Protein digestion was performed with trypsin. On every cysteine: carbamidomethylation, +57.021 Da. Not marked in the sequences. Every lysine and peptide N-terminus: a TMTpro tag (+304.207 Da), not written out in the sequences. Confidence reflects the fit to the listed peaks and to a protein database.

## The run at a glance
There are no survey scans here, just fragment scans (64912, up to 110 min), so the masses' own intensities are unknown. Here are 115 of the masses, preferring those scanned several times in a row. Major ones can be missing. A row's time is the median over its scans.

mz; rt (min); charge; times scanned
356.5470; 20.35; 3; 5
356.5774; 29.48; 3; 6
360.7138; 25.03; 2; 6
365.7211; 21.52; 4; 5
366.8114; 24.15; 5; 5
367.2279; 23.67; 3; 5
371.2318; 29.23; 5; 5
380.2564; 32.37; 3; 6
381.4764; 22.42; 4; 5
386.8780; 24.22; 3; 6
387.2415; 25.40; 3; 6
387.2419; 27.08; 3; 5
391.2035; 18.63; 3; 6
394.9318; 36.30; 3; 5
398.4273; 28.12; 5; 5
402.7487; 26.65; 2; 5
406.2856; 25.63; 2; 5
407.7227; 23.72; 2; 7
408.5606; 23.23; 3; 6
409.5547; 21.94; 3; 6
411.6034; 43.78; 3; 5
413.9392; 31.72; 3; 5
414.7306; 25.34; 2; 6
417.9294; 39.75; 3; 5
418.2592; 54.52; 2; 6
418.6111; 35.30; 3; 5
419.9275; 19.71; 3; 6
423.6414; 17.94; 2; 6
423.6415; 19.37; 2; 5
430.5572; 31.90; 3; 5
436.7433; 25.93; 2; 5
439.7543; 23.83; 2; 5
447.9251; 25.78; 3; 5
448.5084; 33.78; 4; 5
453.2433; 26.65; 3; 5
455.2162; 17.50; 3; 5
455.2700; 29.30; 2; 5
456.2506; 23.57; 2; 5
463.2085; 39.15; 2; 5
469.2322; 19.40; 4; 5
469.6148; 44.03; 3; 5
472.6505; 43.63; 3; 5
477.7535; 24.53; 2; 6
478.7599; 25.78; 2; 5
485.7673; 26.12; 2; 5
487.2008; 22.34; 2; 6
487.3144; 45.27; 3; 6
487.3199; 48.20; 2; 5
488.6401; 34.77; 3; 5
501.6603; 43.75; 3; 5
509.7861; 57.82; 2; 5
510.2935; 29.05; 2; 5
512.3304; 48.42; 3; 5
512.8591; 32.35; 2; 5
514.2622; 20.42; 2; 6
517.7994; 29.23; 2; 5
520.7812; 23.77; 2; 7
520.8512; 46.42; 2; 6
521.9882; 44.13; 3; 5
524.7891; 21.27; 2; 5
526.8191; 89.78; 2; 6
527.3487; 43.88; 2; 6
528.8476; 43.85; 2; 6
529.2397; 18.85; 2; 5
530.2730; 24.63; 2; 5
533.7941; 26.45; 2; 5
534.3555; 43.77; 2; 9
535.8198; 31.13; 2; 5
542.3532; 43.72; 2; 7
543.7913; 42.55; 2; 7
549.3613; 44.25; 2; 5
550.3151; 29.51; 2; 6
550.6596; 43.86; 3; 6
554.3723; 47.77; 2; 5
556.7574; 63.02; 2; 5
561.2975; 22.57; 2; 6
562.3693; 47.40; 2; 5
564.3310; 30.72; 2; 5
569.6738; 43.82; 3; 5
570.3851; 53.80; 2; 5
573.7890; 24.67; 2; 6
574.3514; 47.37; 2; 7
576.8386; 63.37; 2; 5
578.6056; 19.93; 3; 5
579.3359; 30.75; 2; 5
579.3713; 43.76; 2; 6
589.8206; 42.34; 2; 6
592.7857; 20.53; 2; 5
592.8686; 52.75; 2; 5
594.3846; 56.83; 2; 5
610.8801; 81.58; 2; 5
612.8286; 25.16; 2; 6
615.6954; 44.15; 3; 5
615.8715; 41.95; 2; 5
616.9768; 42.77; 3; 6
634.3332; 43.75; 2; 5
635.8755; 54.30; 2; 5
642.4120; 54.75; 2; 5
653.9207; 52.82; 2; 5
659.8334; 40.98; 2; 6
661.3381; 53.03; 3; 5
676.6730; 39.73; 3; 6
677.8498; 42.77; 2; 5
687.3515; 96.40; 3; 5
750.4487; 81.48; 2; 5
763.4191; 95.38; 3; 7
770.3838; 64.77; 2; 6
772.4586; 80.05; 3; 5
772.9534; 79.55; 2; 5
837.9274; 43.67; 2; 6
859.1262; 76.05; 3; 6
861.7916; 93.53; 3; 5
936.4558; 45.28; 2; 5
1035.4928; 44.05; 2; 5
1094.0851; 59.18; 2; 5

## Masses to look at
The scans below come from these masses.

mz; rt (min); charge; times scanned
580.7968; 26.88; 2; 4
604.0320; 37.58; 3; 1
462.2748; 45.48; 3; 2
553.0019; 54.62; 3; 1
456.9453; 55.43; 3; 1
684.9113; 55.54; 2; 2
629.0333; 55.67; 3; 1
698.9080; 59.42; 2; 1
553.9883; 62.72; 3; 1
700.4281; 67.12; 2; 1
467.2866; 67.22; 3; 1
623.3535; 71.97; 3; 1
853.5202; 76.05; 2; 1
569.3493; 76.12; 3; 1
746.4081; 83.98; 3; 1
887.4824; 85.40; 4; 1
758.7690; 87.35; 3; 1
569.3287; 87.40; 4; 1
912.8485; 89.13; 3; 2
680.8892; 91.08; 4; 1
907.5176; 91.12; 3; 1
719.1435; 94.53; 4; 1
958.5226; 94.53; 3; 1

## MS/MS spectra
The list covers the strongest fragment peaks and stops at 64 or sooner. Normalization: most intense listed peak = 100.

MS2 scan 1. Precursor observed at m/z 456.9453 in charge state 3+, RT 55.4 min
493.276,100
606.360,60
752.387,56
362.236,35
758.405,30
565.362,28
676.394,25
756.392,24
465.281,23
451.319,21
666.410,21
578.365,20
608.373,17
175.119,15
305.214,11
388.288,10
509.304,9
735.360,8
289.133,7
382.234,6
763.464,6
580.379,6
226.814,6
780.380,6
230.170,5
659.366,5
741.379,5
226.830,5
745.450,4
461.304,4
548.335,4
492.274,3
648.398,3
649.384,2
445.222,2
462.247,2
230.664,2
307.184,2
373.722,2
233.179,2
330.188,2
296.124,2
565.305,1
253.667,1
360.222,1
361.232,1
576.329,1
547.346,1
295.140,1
Fragment ions: 451.319 is y1 +K; 565.362 is y2 +N; 666.410 is y3 +T; 763.464 is y4 +P; 382.234 is y4²⁺; 362.236 is b1 +G; 493.276 is b2 +M; 606.360 is b3 +L; 548.335 is y2-NH3; 648.398 is y3-H2O; 649.384 is y3-NH3; 745.450 is y4-H2O; 373.722 is y4-NH3²⁺; 465.281 is a2; 578.365 is a3; 305.214 is tag ion
Match: GMLPTNK
Match confidence: 99%

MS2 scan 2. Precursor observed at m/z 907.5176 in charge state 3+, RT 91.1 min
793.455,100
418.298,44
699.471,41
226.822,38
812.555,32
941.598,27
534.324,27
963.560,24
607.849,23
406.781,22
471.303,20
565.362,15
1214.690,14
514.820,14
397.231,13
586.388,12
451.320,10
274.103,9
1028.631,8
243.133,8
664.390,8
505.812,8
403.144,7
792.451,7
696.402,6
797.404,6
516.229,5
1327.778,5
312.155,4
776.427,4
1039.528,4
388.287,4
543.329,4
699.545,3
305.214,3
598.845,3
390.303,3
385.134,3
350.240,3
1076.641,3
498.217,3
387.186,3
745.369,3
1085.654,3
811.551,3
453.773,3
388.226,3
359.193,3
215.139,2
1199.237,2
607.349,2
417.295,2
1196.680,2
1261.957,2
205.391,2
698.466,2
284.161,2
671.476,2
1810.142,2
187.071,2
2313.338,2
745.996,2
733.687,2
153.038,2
Fragment ions: 451.320 is y1 +K; 565.362 is y2 +N; 696.402 is y3 +M; 793.455 is y4 +P; 397.231 is y4²⁺; 453.773 is y5²⁺ +L; 963.560 is y6 +G; 1076.641 is y7 +I; 418.298 is b1 +I; 586.388 is b3 +PA; 699.471 is b4 +L; 812.555 is b5 +I; 941.598 is b6 +E; 1028.631 is b7 +S; 1085.654 is b8 +G; 1214.690 is b9 +E; 1327.778 is b10 +L; 776.427 is y4-NH3; 1196.680 is b9-H2O; 390.303 is a1; 671.476 is a4; 187.071 is internal GE; 215.139 is internal TI; 243.133 is internal IE; 274.103 is internal ESG; 359.193 is internal STIG; 387.186 is internal IESG; 403.144 is internal ESGE; 305.214 is tag ion
Match: IPALIESGELESTIGLPMNK
Match confidence: 99%

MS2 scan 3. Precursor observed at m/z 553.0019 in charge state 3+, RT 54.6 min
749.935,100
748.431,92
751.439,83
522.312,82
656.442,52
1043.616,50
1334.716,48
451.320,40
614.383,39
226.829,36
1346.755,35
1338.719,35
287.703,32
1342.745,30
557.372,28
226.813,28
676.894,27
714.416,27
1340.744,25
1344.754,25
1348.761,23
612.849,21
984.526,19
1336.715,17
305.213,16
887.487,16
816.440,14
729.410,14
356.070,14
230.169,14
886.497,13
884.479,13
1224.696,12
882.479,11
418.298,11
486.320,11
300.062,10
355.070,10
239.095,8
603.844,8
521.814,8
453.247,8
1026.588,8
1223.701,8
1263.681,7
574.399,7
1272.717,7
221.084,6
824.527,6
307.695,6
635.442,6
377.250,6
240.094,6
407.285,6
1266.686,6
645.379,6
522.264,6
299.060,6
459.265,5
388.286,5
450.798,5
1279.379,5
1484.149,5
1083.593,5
Fragment ions: 451.320 is y1 +K; 614.383 is y2 +Y; 307.695 is y2²⁺; 729.410 is y3 +D; 816.440 is y4 +S; 887.487 is y5 +A; 984.526 is y6 +P; 1083.593 is y7 +V; 418.298 is b1 +L; 574.399 is b2 +R; 287.703 is b2²⁺; 1043.616 is b7; 522.312 is b7²⁺; 603.844 is b8²⁺ +Y; 557.372 is b2-NH3; 656.442 is b3-NH3; 377.250 is b4-NH3²⁺; 824.527 is b5-NH3; 1026.588 is b7-NH3; 305.213 is tag ion
Match: LRVPASDYK
Match confidence: 99%

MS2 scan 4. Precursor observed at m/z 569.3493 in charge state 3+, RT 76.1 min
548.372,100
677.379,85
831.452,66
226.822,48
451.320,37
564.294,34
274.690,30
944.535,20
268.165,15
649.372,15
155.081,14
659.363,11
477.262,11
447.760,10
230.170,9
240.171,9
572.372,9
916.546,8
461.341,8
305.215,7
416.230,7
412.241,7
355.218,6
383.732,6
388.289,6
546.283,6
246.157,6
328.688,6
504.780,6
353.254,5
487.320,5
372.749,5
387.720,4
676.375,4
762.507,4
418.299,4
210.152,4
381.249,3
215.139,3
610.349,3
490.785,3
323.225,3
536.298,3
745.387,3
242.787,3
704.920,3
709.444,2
Fragment ions: 451.320 is y1 +K; 548.372 is y2 +P; 274.690 is y2²⁺; 762.507 is y4 +LT; 477.262 is b2 +GD; 564.294 is b3 +S; 677.379 is b4 +L; 831.452 is b6 +PG; 944.535 is b7 +L; 372.749 is y4-H2O²⁺; 546.283 is b3-H2O; 659.363 is b4-H2O; 536.298 is a3; 916.546 is a7; 155.081 is internal PG; 215.139 is internal LT; 268.165 is internal LPG; 381.249 is internal LPGL; 305.215 is tag ion
Match: GDSLPGLLTPK
Match confidence: 99%

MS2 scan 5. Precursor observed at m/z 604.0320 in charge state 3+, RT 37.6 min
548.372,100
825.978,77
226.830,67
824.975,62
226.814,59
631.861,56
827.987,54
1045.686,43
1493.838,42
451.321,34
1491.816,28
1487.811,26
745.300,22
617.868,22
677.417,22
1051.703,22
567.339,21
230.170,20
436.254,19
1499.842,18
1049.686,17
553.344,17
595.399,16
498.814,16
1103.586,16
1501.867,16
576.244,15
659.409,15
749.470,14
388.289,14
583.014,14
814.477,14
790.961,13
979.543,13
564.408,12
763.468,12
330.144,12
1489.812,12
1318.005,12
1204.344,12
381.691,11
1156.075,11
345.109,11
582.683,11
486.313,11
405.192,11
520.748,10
Fragment ions: 451.321 is y1 +K; 548.372 is y2 +P; 677.417 is y3 +E; 814.477 is y4 +H; 659.409 is y6²⁺ +AK; 436.254 is b1 +M; 498.814 is b4²⁺ +GAK; 567.339 is b5²⁺ +H; 631.861 is b6²⁺ +E
Match: MGAKHEPK
Match confidence: 99%

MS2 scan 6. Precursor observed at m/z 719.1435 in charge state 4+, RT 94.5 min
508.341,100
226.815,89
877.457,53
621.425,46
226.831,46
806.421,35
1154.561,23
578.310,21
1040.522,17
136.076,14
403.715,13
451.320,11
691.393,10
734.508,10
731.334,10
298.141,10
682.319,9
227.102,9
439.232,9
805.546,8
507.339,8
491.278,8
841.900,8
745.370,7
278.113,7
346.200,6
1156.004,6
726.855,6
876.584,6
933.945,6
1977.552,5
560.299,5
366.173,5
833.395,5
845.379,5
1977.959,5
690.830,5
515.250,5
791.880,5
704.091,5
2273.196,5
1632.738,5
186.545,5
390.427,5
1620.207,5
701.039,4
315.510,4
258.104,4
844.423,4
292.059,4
Fragment ions: 451.320 is y1 +K; 508.341 is y2 +G; 621.425 is y3 +I; 734.508 is y4 +I; 805.546 is y5 +A; 876.584 is y6 +A; 491.278 is b2 +DA; 578.310 is b3 +S; 691.393 is b4 +L; 806.421 is b5 +D; 877.457 is b6 +A; 1040.522 is b7 +Y; 1154.561 is b8 +N; 560.299 is b3-H2O; 227.102 is internal PE; 278.113 is internal YN; 298.141 is internal PEA; 136.076 is immonium Y
Match: DASLDAYNPEAFTANIAAIIGK
Match confidence: 99%

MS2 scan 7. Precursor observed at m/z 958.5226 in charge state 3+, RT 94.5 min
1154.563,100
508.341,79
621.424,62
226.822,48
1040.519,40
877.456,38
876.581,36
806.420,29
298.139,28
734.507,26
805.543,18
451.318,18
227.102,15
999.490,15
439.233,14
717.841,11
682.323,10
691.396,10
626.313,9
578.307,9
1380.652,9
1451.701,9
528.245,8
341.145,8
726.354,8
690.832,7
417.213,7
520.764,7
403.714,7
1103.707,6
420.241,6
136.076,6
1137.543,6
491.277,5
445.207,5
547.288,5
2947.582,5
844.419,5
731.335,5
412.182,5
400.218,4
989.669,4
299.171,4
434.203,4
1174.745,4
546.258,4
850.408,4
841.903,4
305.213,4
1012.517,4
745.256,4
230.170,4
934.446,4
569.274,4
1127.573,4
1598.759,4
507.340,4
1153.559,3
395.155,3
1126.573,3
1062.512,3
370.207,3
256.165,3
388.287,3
The same neutral mass as scan 6, in a different charge state and at about the same time. Shared peaks include that scan's b7, b8, y1, y2, y3, y4, y5 and y6.
Fragment ions: 451.318 is y1 +K; 508.341 is y2 +G; 621.424 is y3 +I; 734.507 is y4 +I; 805.543 is y5 +A; 876.581 is y6 +A; 989.669 is y7 +I; 1103.707 is y8 +N; 1174.745 is y9 +A; 420.241 is b1 +D; 491.277 is b2 +A; 578.307 is b3 +S; 691.396 is b4 +L; 806.420 is b5 +D; 877.456 is b6 +A; 1040.519 is b7 +Y; 1154.563 is b8 +N; 1380.652 is b10 +PE; 1451.701 is b11 +A; 1598.759 is b12 +F; 1137.543 is b8-NH3; 1126.573 is a8; 227.102 is internal PE; 256.165 is internal IAA; 298.139 is internal PEA; 299.171 is internal ANI; 341.145 is internal NPE; 370.207 is internal ANIA; 400.218 is internal TANI; 412.182 is internal NPEA; 434.203 is internal FTAN; 445.207 is internal PEAF; 546.258 is internal PEAFT; 136.076 is immonium Y; 305.213 is tag ion; 1127.573 is a8+i
Match: DASLDAYNPEAFTANIAAIIGK
Match confidence: 99%

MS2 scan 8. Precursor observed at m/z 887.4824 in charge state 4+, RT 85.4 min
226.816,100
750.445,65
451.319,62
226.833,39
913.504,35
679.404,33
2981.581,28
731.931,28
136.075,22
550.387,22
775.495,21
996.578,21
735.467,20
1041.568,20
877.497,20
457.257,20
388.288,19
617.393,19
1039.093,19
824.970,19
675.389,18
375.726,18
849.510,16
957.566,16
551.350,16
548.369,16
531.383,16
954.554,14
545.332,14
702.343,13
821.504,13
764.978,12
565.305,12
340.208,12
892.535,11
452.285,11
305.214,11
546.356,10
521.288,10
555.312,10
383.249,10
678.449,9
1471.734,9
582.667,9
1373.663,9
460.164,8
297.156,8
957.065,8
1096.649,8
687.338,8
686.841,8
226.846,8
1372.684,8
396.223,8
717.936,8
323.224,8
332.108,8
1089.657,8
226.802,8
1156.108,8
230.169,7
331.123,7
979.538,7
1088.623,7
Fragment ions: 451.319 is y1 +K; 550.387 is y2 +V; 678.449 is y4 +GA; 735.467 is y5 +G; 849.510 is y6 +N; 996.578 is y7 +F; 821.504 is y10²⁺ +NKV; 892.535 is y12²⁺ +AA; 957.065 is y13²⁺ +E; 452.285 is b1 +F; 551.350 is b2 +V; 679.404 is b3 +Q; 750.445 is b4 +A; 913.504 is b5 +Y; 1041.568 is b6 +Q; 1471.734 is b10; 331.123 is internal QSD; 332.108 is internal SDE; 460.164 is internal QSDE; 136.075 is immonium Y; 305.214 is tag ion; 957.566 is y13²⁺+i
Match: FVQAYQSDEVYEAANKVFNGGAVK
Match confidence: 99%

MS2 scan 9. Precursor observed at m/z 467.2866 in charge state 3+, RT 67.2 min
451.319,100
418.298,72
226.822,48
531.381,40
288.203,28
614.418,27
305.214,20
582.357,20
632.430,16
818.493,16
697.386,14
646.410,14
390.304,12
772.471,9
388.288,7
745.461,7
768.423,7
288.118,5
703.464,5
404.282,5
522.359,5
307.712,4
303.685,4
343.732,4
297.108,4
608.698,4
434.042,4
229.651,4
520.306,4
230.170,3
Fragment ions: 451.319 is y1 +K; 582.357 is y2 +M; 697.386 is y3 +D; 768.423 is y4 +A; 418.298 is b1 +L; 531.381 is b2 +I; 632.430 is b3 +T; 703.464 is b4 +A; 818.493 is b5 +D; 614.418 is b3-H2O; 390.304 is a1; 288.118 is internal TAD; 305.214 is tag ion
Match: LITADMK
Match confidence: 99%

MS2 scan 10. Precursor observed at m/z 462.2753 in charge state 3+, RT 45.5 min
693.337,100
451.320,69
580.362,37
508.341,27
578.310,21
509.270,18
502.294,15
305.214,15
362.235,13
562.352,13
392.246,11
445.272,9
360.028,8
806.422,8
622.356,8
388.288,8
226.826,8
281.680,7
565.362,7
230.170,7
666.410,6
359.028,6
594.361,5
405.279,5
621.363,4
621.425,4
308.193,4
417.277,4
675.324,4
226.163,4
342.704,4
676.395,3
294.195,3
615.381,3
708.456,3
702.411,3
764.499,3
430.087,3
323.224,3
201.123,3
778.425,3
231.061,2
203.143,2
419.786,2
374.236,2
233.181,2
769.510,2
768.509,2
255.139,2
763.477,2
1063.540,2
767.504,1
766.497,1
Relative to scan 1, the neutral mass is about 15.99 Da heavier. Recurring here: scan 1's b1, y1, y2 and y3. Moved by the same mass: that scan's b2 to 509.270, b3 to 622.356.
Fragment ions: 451.320 is y1 +K; 226.163 is y1²⁺; 565.362 is y2 +N; 666.410 is y3 +T; 362.235 is b1 +G; 509.270 is b2 +M[+15.9949]; 622.356 is b3 +L; 445.272 is b2-CH4SO; 594.361 is a3; 305.214 is tag ion
Match: GM[+15.9949]LPTNK
Match confidence: 99%

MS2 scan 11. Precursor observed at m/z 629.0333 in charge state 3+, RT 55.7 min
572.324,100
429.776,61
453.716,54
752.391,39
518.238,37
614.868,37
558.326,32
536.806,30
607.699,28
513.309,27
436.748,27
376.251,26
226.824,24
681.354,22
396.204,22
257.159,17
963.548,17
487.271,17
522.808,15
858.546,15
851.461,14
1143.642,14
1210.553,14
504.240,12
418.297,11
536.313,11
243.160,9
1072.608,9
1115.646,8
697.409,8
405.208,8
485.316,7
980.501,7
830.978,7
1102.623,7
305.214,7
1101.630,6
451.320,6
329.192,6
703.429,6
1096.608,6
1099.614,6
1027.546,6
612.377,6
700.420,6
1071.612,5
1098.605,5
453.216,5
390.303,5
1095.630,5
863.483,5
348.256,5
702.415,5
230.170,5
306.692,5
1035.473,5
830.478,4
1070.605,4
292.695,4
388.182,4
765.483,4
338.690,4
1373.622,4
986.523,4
Fragment ions: 329.192 is y3 +PGR; 858.546 is y5 +PK; 429.776 is y5²⁺; 418.297 is b1 +I; 765.483 is b4 +IYA; 1027.546 is b6 +M[+15.9949]D; 963.548 is b6-CH4SO; 390.303 is a1; 607.699 is precursor-CH4SO³⁺; 305.214 is tag ion
Match: IIYAM[+15.9949]DPKPGR
Match confidence: 90%
Likely interfering peptide: AHYDDEVAYITER, charge 3, m/z 629.31; its peaks: 405.208 is y3; 513.309 is b2; 681.354 is y5; 752.391 is y6; 851.461 is y7; 980.501 is y8; 1035.473 is b6; 1210.553 is y10; 1373.622 is y11

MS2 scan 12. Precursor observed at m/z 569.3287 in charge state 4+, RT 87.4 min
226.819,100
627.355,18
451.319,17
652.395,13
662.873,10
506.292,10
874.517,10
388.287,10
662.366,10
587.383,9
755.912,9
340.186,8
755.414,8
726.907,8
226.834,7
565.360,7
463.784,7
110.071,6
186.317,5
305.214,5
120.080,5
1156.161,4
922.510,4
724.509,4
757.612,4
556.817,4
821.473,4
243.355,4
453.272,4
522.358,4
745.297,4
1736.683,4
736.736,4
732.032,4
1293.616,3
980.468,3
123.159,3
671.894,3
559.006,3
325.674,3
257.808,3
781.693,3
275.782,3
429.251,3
Fragment ions: 451.319 is y1 +K; 565.360 is y2 +N; 652.395 is y3 +S; 662.366 is b3 +ELD; 874.517 is b5 +VL; 506.292 is b6²⁺ +H; 627.355 is b8²⁺ +EL; 662.873 is b9²⁺ +A; 726.907 is b10²⁺ +Q; 755.414 is b11²⁺ +G; 110.071 is immonium H; 305.214 is tag ion; 755.912 is b11²⁺+i
Match: ELDVLHELAQGLSNK
Match confidence: 99%

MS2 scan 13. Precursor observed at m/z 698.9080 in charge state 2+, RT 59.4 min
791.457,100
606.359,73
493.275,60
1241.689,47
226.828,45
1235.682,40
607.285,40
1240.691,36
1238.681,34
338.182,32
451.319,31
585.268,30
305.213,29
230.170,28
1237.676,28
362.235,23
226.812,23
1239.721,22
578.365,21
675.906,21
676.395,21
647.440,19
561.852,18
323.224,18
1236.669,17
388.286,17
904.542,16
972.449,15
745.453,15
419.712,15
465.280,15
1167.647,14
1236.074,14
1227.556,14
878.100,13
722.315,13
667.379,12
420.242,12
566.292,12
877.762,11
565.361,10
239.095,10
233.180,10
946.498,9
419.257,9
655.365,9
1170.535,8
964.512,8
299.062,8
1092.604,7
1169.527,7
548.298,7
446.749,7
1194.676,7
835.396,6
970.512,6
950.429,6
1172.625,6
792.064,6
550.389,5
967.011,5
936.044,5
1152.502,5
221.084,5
Against scan 1, the neutral mass is about 27.99 Da heavier. The peaks in common include scan 1's b1, b2, b3, y1 and y2. Shifted by that mass: scan 1's y4 to 791.457.
Fragment ions: 451.319 is y1 +K; 565.361 is y2 +N; 791.457 is y4 +PT[+27.9949]; 904.542 is y5 +L; 362.235 is b1 +G; 493.275 is b2 +M; 606.359 is b3 +L; 946.498 is b6 +PT[+27.9949]N; 676.395 is y3-H2O; 465.280 is a2; 578.365 is a3; 305.213 is tag ion
Match: GMLPT[+27.9949]NK
Match confidence: 90%

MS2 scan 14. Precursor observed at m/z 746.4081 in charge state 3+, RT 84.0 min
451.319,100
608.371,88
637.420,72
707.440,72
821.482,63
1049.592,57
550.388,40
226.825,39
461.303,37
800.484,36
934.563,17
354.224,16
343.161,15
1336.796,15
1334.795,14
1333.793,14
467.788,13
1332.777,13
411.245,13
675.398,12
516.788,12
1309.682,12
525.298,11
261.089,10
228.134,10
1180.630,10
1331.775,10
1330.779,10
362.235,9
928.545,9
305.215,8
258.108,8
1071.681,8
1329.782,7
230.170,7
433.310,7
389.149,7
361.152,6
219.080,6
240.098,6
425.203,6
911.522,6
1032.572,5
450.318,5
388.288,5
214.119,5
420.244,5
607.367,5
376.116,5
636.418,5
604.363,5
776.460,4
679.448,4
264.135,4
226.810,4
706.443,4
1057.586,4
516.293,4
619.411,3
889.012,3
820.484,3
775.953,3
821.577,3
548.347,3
Fragment ions: 451.319 is y1 +K; 550.388 is y2 +V; 637.420 is y3 +S; 800.484 is y4 +Y; 928.545 is y5 +Q; 1057.586 is y6 +E; 362.235 is b1 +G; 461.303 is b2 +V; 608.371 is b3 +F; 707.440 is b4 +V; 821.482 is b5 +N; 934.563 is b6 +L; 1049.592 is b7 +D; 1180.630 is b8 +M; 1309.682 is b9 +E; 619.411 is y3-H2O; 911.522 is y5-NH3; 1032.572 is b7-NH3; 433.310 is a2; 679.448 is a4; 214.119 is internal VN; 228.134 is internal NL; 240.098 is internal EQ-H2O; 258.108 is internal EQ; 261.089 is internal ME; 343.161 is internal NLD; 376.116 is internal DME; 389.149 is internal MEQ; 305.215 is tag ion
Match: GVFVNLDMEQYSVK
Match confidence: 99%

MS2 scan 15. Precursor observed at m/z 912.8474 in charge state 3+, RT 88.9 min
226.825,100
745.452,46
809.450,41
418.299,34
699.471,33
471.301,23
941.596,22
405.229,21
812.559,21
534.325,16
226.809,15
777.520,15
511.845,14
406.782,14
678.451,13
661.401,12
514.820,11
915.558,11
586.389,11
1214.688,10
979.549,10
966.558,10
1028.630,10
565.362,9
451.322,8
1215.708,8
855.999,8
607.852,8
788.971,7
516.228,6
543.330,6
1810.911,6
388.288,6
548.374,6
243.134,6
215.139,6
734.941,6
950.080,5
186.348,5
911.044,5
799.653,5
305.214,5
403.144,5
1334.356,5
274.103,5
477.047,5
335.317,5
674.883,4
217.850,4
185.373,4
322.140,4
Compared with scan 2, this peptide measures about 15.99 Da heavier. The peaks in common include that scan's b3, b4, b5, b6, b7, b9, y1 and y2. Moved by the same mass, divided by the ion's charge: that scan's y4 to 809.450, y4²⁺ to 405.229, y6 to 979.549.
Fragment ions: 451.322 is y1 +K; 565.362 is y2 +N; 809.450 is y4 +PM[+15.9949]; 405.229 is y4²⁺; 979.549 is y6 +GL; 418.299 is b1 +I; 586.389 is b3 +PA; 699.471 is b4 +L; 812.559 is b5 +I; 941.596 is b6 +E; 1028.630 is b7 +S; 1214.688 is b9 +GE; 745.452 is y4-CH4SO; 915.558 is y6-CH4SO; 274.103 is internal ESG; 403.144 is internal ESGE; 305.214 is tag ion
Match: IPALIESGELESTIGLPM[+15.9949]NK
Match confidence: 99%

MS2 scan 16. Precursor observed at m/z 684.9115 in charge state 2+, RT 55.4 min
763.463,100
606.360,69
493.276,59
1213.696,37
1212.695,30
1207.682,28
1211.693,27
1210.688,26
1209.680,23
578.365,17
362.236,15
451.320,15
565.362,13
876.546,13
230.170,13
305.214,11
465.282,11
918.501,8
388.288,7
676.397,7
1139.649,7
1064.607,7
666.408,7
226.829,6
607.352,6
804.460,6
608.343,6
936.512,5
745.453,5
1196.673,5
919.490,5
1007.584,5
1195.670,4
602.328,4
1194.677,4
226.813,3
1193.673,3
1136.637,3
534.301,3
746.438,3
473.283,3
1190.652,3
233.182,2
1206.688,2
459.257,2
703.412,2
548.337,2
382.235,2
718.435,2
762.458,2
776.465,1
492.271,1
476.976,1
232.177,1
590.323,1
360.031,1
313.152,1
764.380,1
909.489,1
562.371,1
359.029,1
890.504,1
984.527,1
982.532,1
The same neutral mass as scan 1, at another charge and at about the same time. Recurring here: scan 1's b1, b2, b3, y1, y2, y3, y4 and y4²⁺.
Fragment ions: 451.320 is y1 +K; 565.362 is y2 +N; 666.408 is y3 +T; 763.463 is y4 +P; 382.235 is y4²⁺; 876.546 is y5 +L; 1007.584 is y6 +M; 362.236 is b1 +G; 493.276 is b2 +M; 606.360 is b3 +L; 703.412 is b4 +P; 804.460 is b5 +T; 918.501 is b6 +N; 548.337 is y2-NH3; 745.453 is y4-H2O; 746.438 is y4-NH3; 465.282 is a2; 578.365 is a3; 776.465 is a5; 890.504 is a6; 676.397 is precursor-NH3²⁺; 313.152 is internal PTN; 305.214 is tag ion
Match: GMLPTNK
Match confidence: 99%

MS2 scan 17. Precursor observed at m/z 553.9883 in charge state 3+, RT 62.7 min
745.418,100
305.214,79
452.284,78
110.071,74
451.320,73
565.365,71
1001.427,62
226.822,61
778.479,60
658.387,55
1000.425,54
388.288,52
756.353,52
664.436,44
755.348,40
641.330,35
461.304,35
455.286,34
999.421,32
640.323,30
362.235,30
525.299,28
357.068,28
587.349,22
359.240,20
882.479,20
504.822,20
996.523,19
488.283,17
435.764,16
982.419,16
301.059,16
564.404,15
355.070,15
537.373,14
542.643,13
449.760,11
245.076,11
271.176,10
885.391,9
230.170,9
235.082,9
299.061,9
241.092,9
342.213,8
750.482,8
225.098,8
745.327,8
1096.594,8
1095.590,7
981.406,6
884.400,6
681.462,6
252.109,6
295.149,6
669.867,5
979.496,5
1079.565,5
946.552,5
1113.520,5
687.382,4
Fragment ions: 359.240 is y3 +ALR; 488.283 is y4 +E; 587.349 is y5 +V; 658.387 is y6 +A; 745.418 is y7 +S; 882.479 is y8 +H; 996.523 is y9 +N; 1095.590 is y10 +V; 452.284 is b1 +F; 565.365 is b2 +I; 664.436 is b3 +V; 778.479 is b4 +N; 271.176 is y2-NH3; 342.213 is y3-NH3; 979.496 is y9-NH3; 449.760 is b5-NH3²⁺; 537.373 is a2; 750.482 is a4; 110.071 is immonium H; 305.214 is tag ion; 1096.594 is y10+i
Match: FIVNHSAVEALR
Match confidence: 99%

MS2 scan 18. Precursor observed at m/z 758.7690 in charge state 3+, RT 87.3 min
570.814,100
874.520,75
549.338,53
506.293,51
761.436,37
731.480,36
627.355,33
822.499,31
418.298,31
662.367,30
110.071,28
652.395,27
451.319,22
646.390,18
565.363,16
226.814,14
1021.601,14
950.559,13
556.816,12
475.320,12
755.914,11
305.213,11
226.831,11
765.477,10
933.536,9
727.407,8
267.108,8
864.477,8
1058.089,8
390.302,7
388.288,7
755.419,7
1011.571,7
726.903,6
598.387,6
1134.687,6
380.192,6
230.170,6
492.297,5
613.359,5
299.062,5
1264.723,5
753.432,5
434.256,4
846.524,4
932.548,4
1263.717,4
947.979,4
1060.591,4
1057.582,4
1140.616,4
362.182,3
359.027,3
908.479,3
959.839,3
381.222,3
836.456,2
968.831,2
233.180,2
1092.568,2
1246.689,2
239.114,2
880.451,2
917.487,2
The same neutral mass as scan 12, at another charge and at about the same time. Recurring here: scan 12's b5, b6²⁺, b8²⁺, b10²⁺, b11²⁺, y1, y2 and y3.
Fragment ions: 451.319 is y1 +K; 565.363 is y2 +N; 652.395 is y3 +S; 765.477 is y4 +L; 822.499 is y5 +G; 950.559 is y6 +Q; 1021.601 is y7 +A; 1134.687 is y8 +L; 1263.717 is y9 +E; 864.477 is y13²⁺; 434.256 is b1 +E; 662.367 is b3 +LD; 761.436 is b4 +V; 874.520 is b5 +L; 1011.571 is b6 +H; 506.293 is b6²⁺; 1140.616 is b7 +E; 570.814 is b7²⁺; 627.355 is b8²⁺ +L; 726.903 is b10²⁺ +AQ; 755.419 is b11²⁺ +G; 932.548 is y6-H2O; 933.536 is y6-NH3; 1246.689 is y9-NH3; 846.524 is a5; 239.114 is internal HE-CO; 267.108 is internal HE; 362.182 is internal LHE-H2O; 380.192 is internal LHE; 110.071 is immonium H; 305.213 is tag ion; 727.407 is b10²⁺+i; 755.914 is b11²⁺+i; 1264.723 is y9+i
Match: ELDVLHELAQGLSNK
Match confidence: 99%

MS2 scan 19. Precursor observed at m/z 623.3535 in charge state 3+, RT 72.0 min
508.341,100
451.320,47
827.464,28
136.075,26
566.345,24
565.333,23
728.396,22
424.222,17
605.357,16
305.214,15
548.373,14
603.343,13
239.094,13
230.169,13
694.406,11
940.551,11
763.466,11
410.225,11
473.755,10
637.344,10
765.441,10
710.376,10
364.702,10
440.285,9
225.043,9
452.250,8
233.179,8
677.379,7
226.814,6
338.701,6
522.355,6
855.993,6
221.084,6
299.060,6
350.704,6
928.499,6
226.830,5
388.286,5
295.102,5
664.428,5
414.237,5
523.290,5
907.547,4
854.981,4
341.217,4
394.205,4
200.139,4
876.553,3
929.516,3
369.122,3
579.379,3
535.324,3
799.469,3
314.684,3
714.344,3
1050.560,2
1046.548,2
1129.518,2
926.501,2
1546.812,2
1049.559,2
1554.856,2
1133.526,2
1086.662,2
Fragment ions: 451.320 is y1 +K; 566.345 is y2 +D; 694.406 is y3 +Q; 765.441 is y4 +A; 928.499 is y5 +Y; 452.250 is b1 +M[+15.9949]; 565.333 is b2 +L; 728.396 is b3 +Y; 827.464 is b4 +V; 940.551 is b5 +I; 677.379 is y3-NH3; 338.701 is y3-H2O²⁺; 763.466 is b4-CH4SO; 876.553 is b5-CH4SO; 799.469 is a4; 136.075 is immonium Y; 305.214 is tag ion
Match: M[+15.9949]LYVIYAQDK
Match confidence: 99%

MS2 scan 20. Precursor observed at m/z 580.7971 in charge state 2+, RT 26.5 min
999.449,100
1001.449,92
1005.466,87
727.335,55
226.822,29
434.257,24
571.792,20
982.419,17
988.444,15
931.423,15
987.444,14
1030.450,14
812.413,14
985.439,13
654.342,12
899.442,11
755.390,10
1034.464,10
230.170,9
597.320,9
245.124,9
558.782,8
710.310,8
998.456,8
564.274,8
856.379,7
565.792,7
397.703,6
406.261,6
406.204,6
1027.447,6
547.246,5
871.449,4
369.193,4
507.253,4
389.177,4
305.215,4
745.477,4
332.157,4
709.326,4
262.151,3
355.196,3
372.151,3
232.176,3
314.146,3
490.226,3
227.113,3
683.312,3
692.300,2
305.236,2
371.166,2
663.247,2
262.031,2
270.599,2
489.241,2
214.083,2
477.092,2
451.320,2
Fragment ions: 262.151 is y2 +SR; 406.204 is y4 +GS; 507.253 is y5 +T; 564.274 is y6 +G; 727.335 is y7 +Y; 434.257 is b1 +E; 597.320 is b2 +Y; 654.342 is b3 +G; 755.390 is b4 +T; 812.413 is b5 +G; 899.442 is b6 +S; 245.124 is y2-NH3; 332.157 is y3-NH3; 389.177 is y4-NH3; 489.241 is y5-H2O; 490.226 is y5-NH3; 547.246 is y6-NH3; 709.326 is y7-H2O; 710.310 is y7-NH3; 406.261 is a1; 871.449 is a6; 571.792 is precursor-H2O²⁺; 305.215 is tag ion
Match: EYGTGSSR
Match confidence: 99%

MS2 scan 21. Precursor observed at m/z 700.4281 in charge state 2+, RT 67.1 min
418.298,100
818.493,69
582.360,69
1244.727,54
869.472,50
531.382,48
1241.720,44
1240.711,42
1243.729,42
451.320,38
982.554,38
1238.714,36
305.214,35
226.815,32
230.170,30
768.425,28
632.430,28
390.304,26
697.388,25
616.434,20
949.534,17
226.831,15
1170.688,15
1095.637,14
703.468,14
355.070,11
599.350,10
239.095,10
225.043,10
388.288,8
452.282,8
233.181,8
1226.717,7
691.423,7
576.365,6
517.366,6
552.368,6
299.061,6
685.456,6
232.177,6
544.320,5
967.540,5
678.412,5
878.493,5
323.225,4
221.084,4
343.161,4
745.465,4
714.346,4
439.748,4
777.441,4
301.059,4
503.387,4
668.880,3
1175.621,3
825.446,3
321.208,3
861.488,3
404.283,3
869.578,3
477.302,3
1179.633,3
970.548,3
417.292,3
Same neutral mass as scan 9, at another charge and at about the same time. The peaks in common include scan 9's b2, b3, b4, b5, y1, y2, y3 and y4.
Fragment ions: 451.320 is y1 +K; 582.360 is y2 +M; 697.388 is y3 +D; 768.425 is y4 +A; 869.472 is y5 +T; 982.554 is y6 +I; 418.298 is b1 +L; 531.382 is b2 +I; 632.430 is b3 +T; 703.468 is b4 +A; 818.493 is b5 +D; 949.534 is b6 +M; 685.456 is b4-H2O; 390.304 is a1; 503.387 is a2; 691.423 is precursor-H2O²⁺; 305.214 is tag ion
Match: LITADMK
Match confidence: 99%

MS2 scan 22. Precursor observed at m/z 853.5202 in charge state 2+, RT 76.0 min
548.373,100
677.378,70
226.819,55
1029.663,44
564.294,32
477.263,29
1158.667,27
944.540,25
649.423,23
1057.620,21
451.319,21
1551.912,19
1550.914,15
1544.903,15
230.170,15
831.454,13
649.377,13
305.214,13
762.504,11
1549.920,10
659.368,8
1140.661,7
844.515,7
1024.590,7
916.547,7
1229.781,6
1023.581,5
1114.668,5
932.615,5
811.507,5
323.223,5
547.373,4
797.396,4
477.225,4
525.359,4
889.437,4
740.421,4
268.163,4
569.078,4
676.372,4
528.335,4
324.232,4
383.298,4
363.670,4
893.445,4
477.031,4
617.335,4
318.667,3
The same neutral mass as scan 4, at another charge and at about the same time. Shared peaks include that scan's b2, b3, b4, b6, b7, y1, y2 and y4.
Fragment ions: 451.319 is y1 +K; 548.373 is y2 +P; 649.423 is y3 +T; 762.504 is y4 +L; 932.615 is y6 +GL; 1029.663 is y7 +P; 1229.781 is y9 +SL; 477.263 is b2 +GD; 564.294 is b3 +S; 677.378 is b4 +L; 831.454 is b6 +PG; 944.540 is b7 +L; 1057.620 is b8 +L; 1158.667 is b9 +T; 659.368 is b4-H2O; 1140.661 is b9-H2O; 916.547 is a7; 844.515 is precursor-H2O²⁺; 268.163 is internal LPG; 305.214 is tag ion
Match: GDSLPGLLTPK
Match confidence: 99%

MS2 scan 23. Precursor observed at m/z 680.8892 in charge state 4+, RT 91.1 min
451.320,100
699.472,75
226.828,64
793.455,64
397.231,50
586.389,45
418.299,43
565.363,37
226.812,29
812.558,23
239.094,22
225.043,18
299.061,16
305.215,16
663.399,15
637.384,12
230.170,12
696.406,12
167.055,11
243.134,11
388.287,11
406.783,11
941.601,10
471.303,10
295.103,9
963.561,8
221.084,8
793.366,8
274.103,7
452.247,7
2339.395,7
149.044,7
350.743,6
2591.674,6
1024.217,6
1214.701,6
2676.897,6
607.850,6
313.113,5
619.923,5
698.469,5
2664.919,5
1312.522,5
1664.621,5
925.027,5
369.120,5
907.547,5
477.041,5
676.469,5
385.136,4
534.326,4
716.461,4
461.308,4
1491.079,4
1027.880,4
The same neutral mass as scan 2, in a different charge state and at about the same time. The peaks in common include that scan's b6, b9, y1, y2, y3, y4, y4²⁺ and y6.
Fragment ions: 451.320 is y1 +K; 565.363 is y2 +N; 696.406 is y3 +M; 793.455 is y4 +P; 397.231 is y4²⁺; 963.561 is y6 +GL; 418.299 is b1 +I; 586.389 is b3 +PA; 699.472 is b4 +L; 812.558 is b5 +I; 941.601 is b6 +E; 1214.701 is b9 +SGE; 243.134 is internal IE; 274.103 is internal ESG; 305.215 is tag ion
Match: IPALIESGELESTIGLPMNK
Match confidence: 99%

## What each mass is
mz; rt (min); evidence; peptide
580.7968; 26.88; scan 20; EYGTGSSR
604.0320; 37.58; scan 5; MGAKHEPK
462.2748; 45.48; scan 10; GM[+15.9949]LPTNK
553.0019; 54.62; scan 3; LRVPASDYK
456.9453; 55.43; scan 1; GMLPTNK
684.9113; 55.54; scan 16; GMLPTNK
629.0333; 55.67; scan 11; IIYAM[+15.9949]DPKPGR
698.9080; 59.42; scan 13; GMLPT[+27.9949]NK
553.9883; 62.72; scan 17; FIVNHSAVEALR
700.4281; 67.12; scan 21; LITADMK
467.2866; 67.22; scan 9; LITADMK
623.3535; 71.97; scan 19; M[+15.9949]LYVIYAQDK
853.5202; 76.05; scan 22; GDSLPGLLTPK
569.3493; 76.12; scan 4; GDSLPGLLTPK
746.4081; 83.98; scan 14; GVFVNLDMEQYSVK
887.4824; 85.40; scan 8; FVQAYQSDEVYEAANKVFNGGAVK
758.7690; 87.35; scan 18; ELDVLHELAQGLSNK
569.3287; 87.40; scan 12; ELDVLHELAQGLSNK
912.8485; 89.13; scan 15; IPALIESGELESTIGLPM[+15.9949]NK
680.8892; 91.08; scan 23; IPALIESGELESTIGLPMNK
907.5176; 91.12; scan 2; IPALIESGELESTIGLPMNK
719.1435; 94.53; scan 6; DASLDAYNPEAFTANIAAIIGK
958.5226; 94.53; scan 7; DASLDAYNPEAFTANIAAIIGK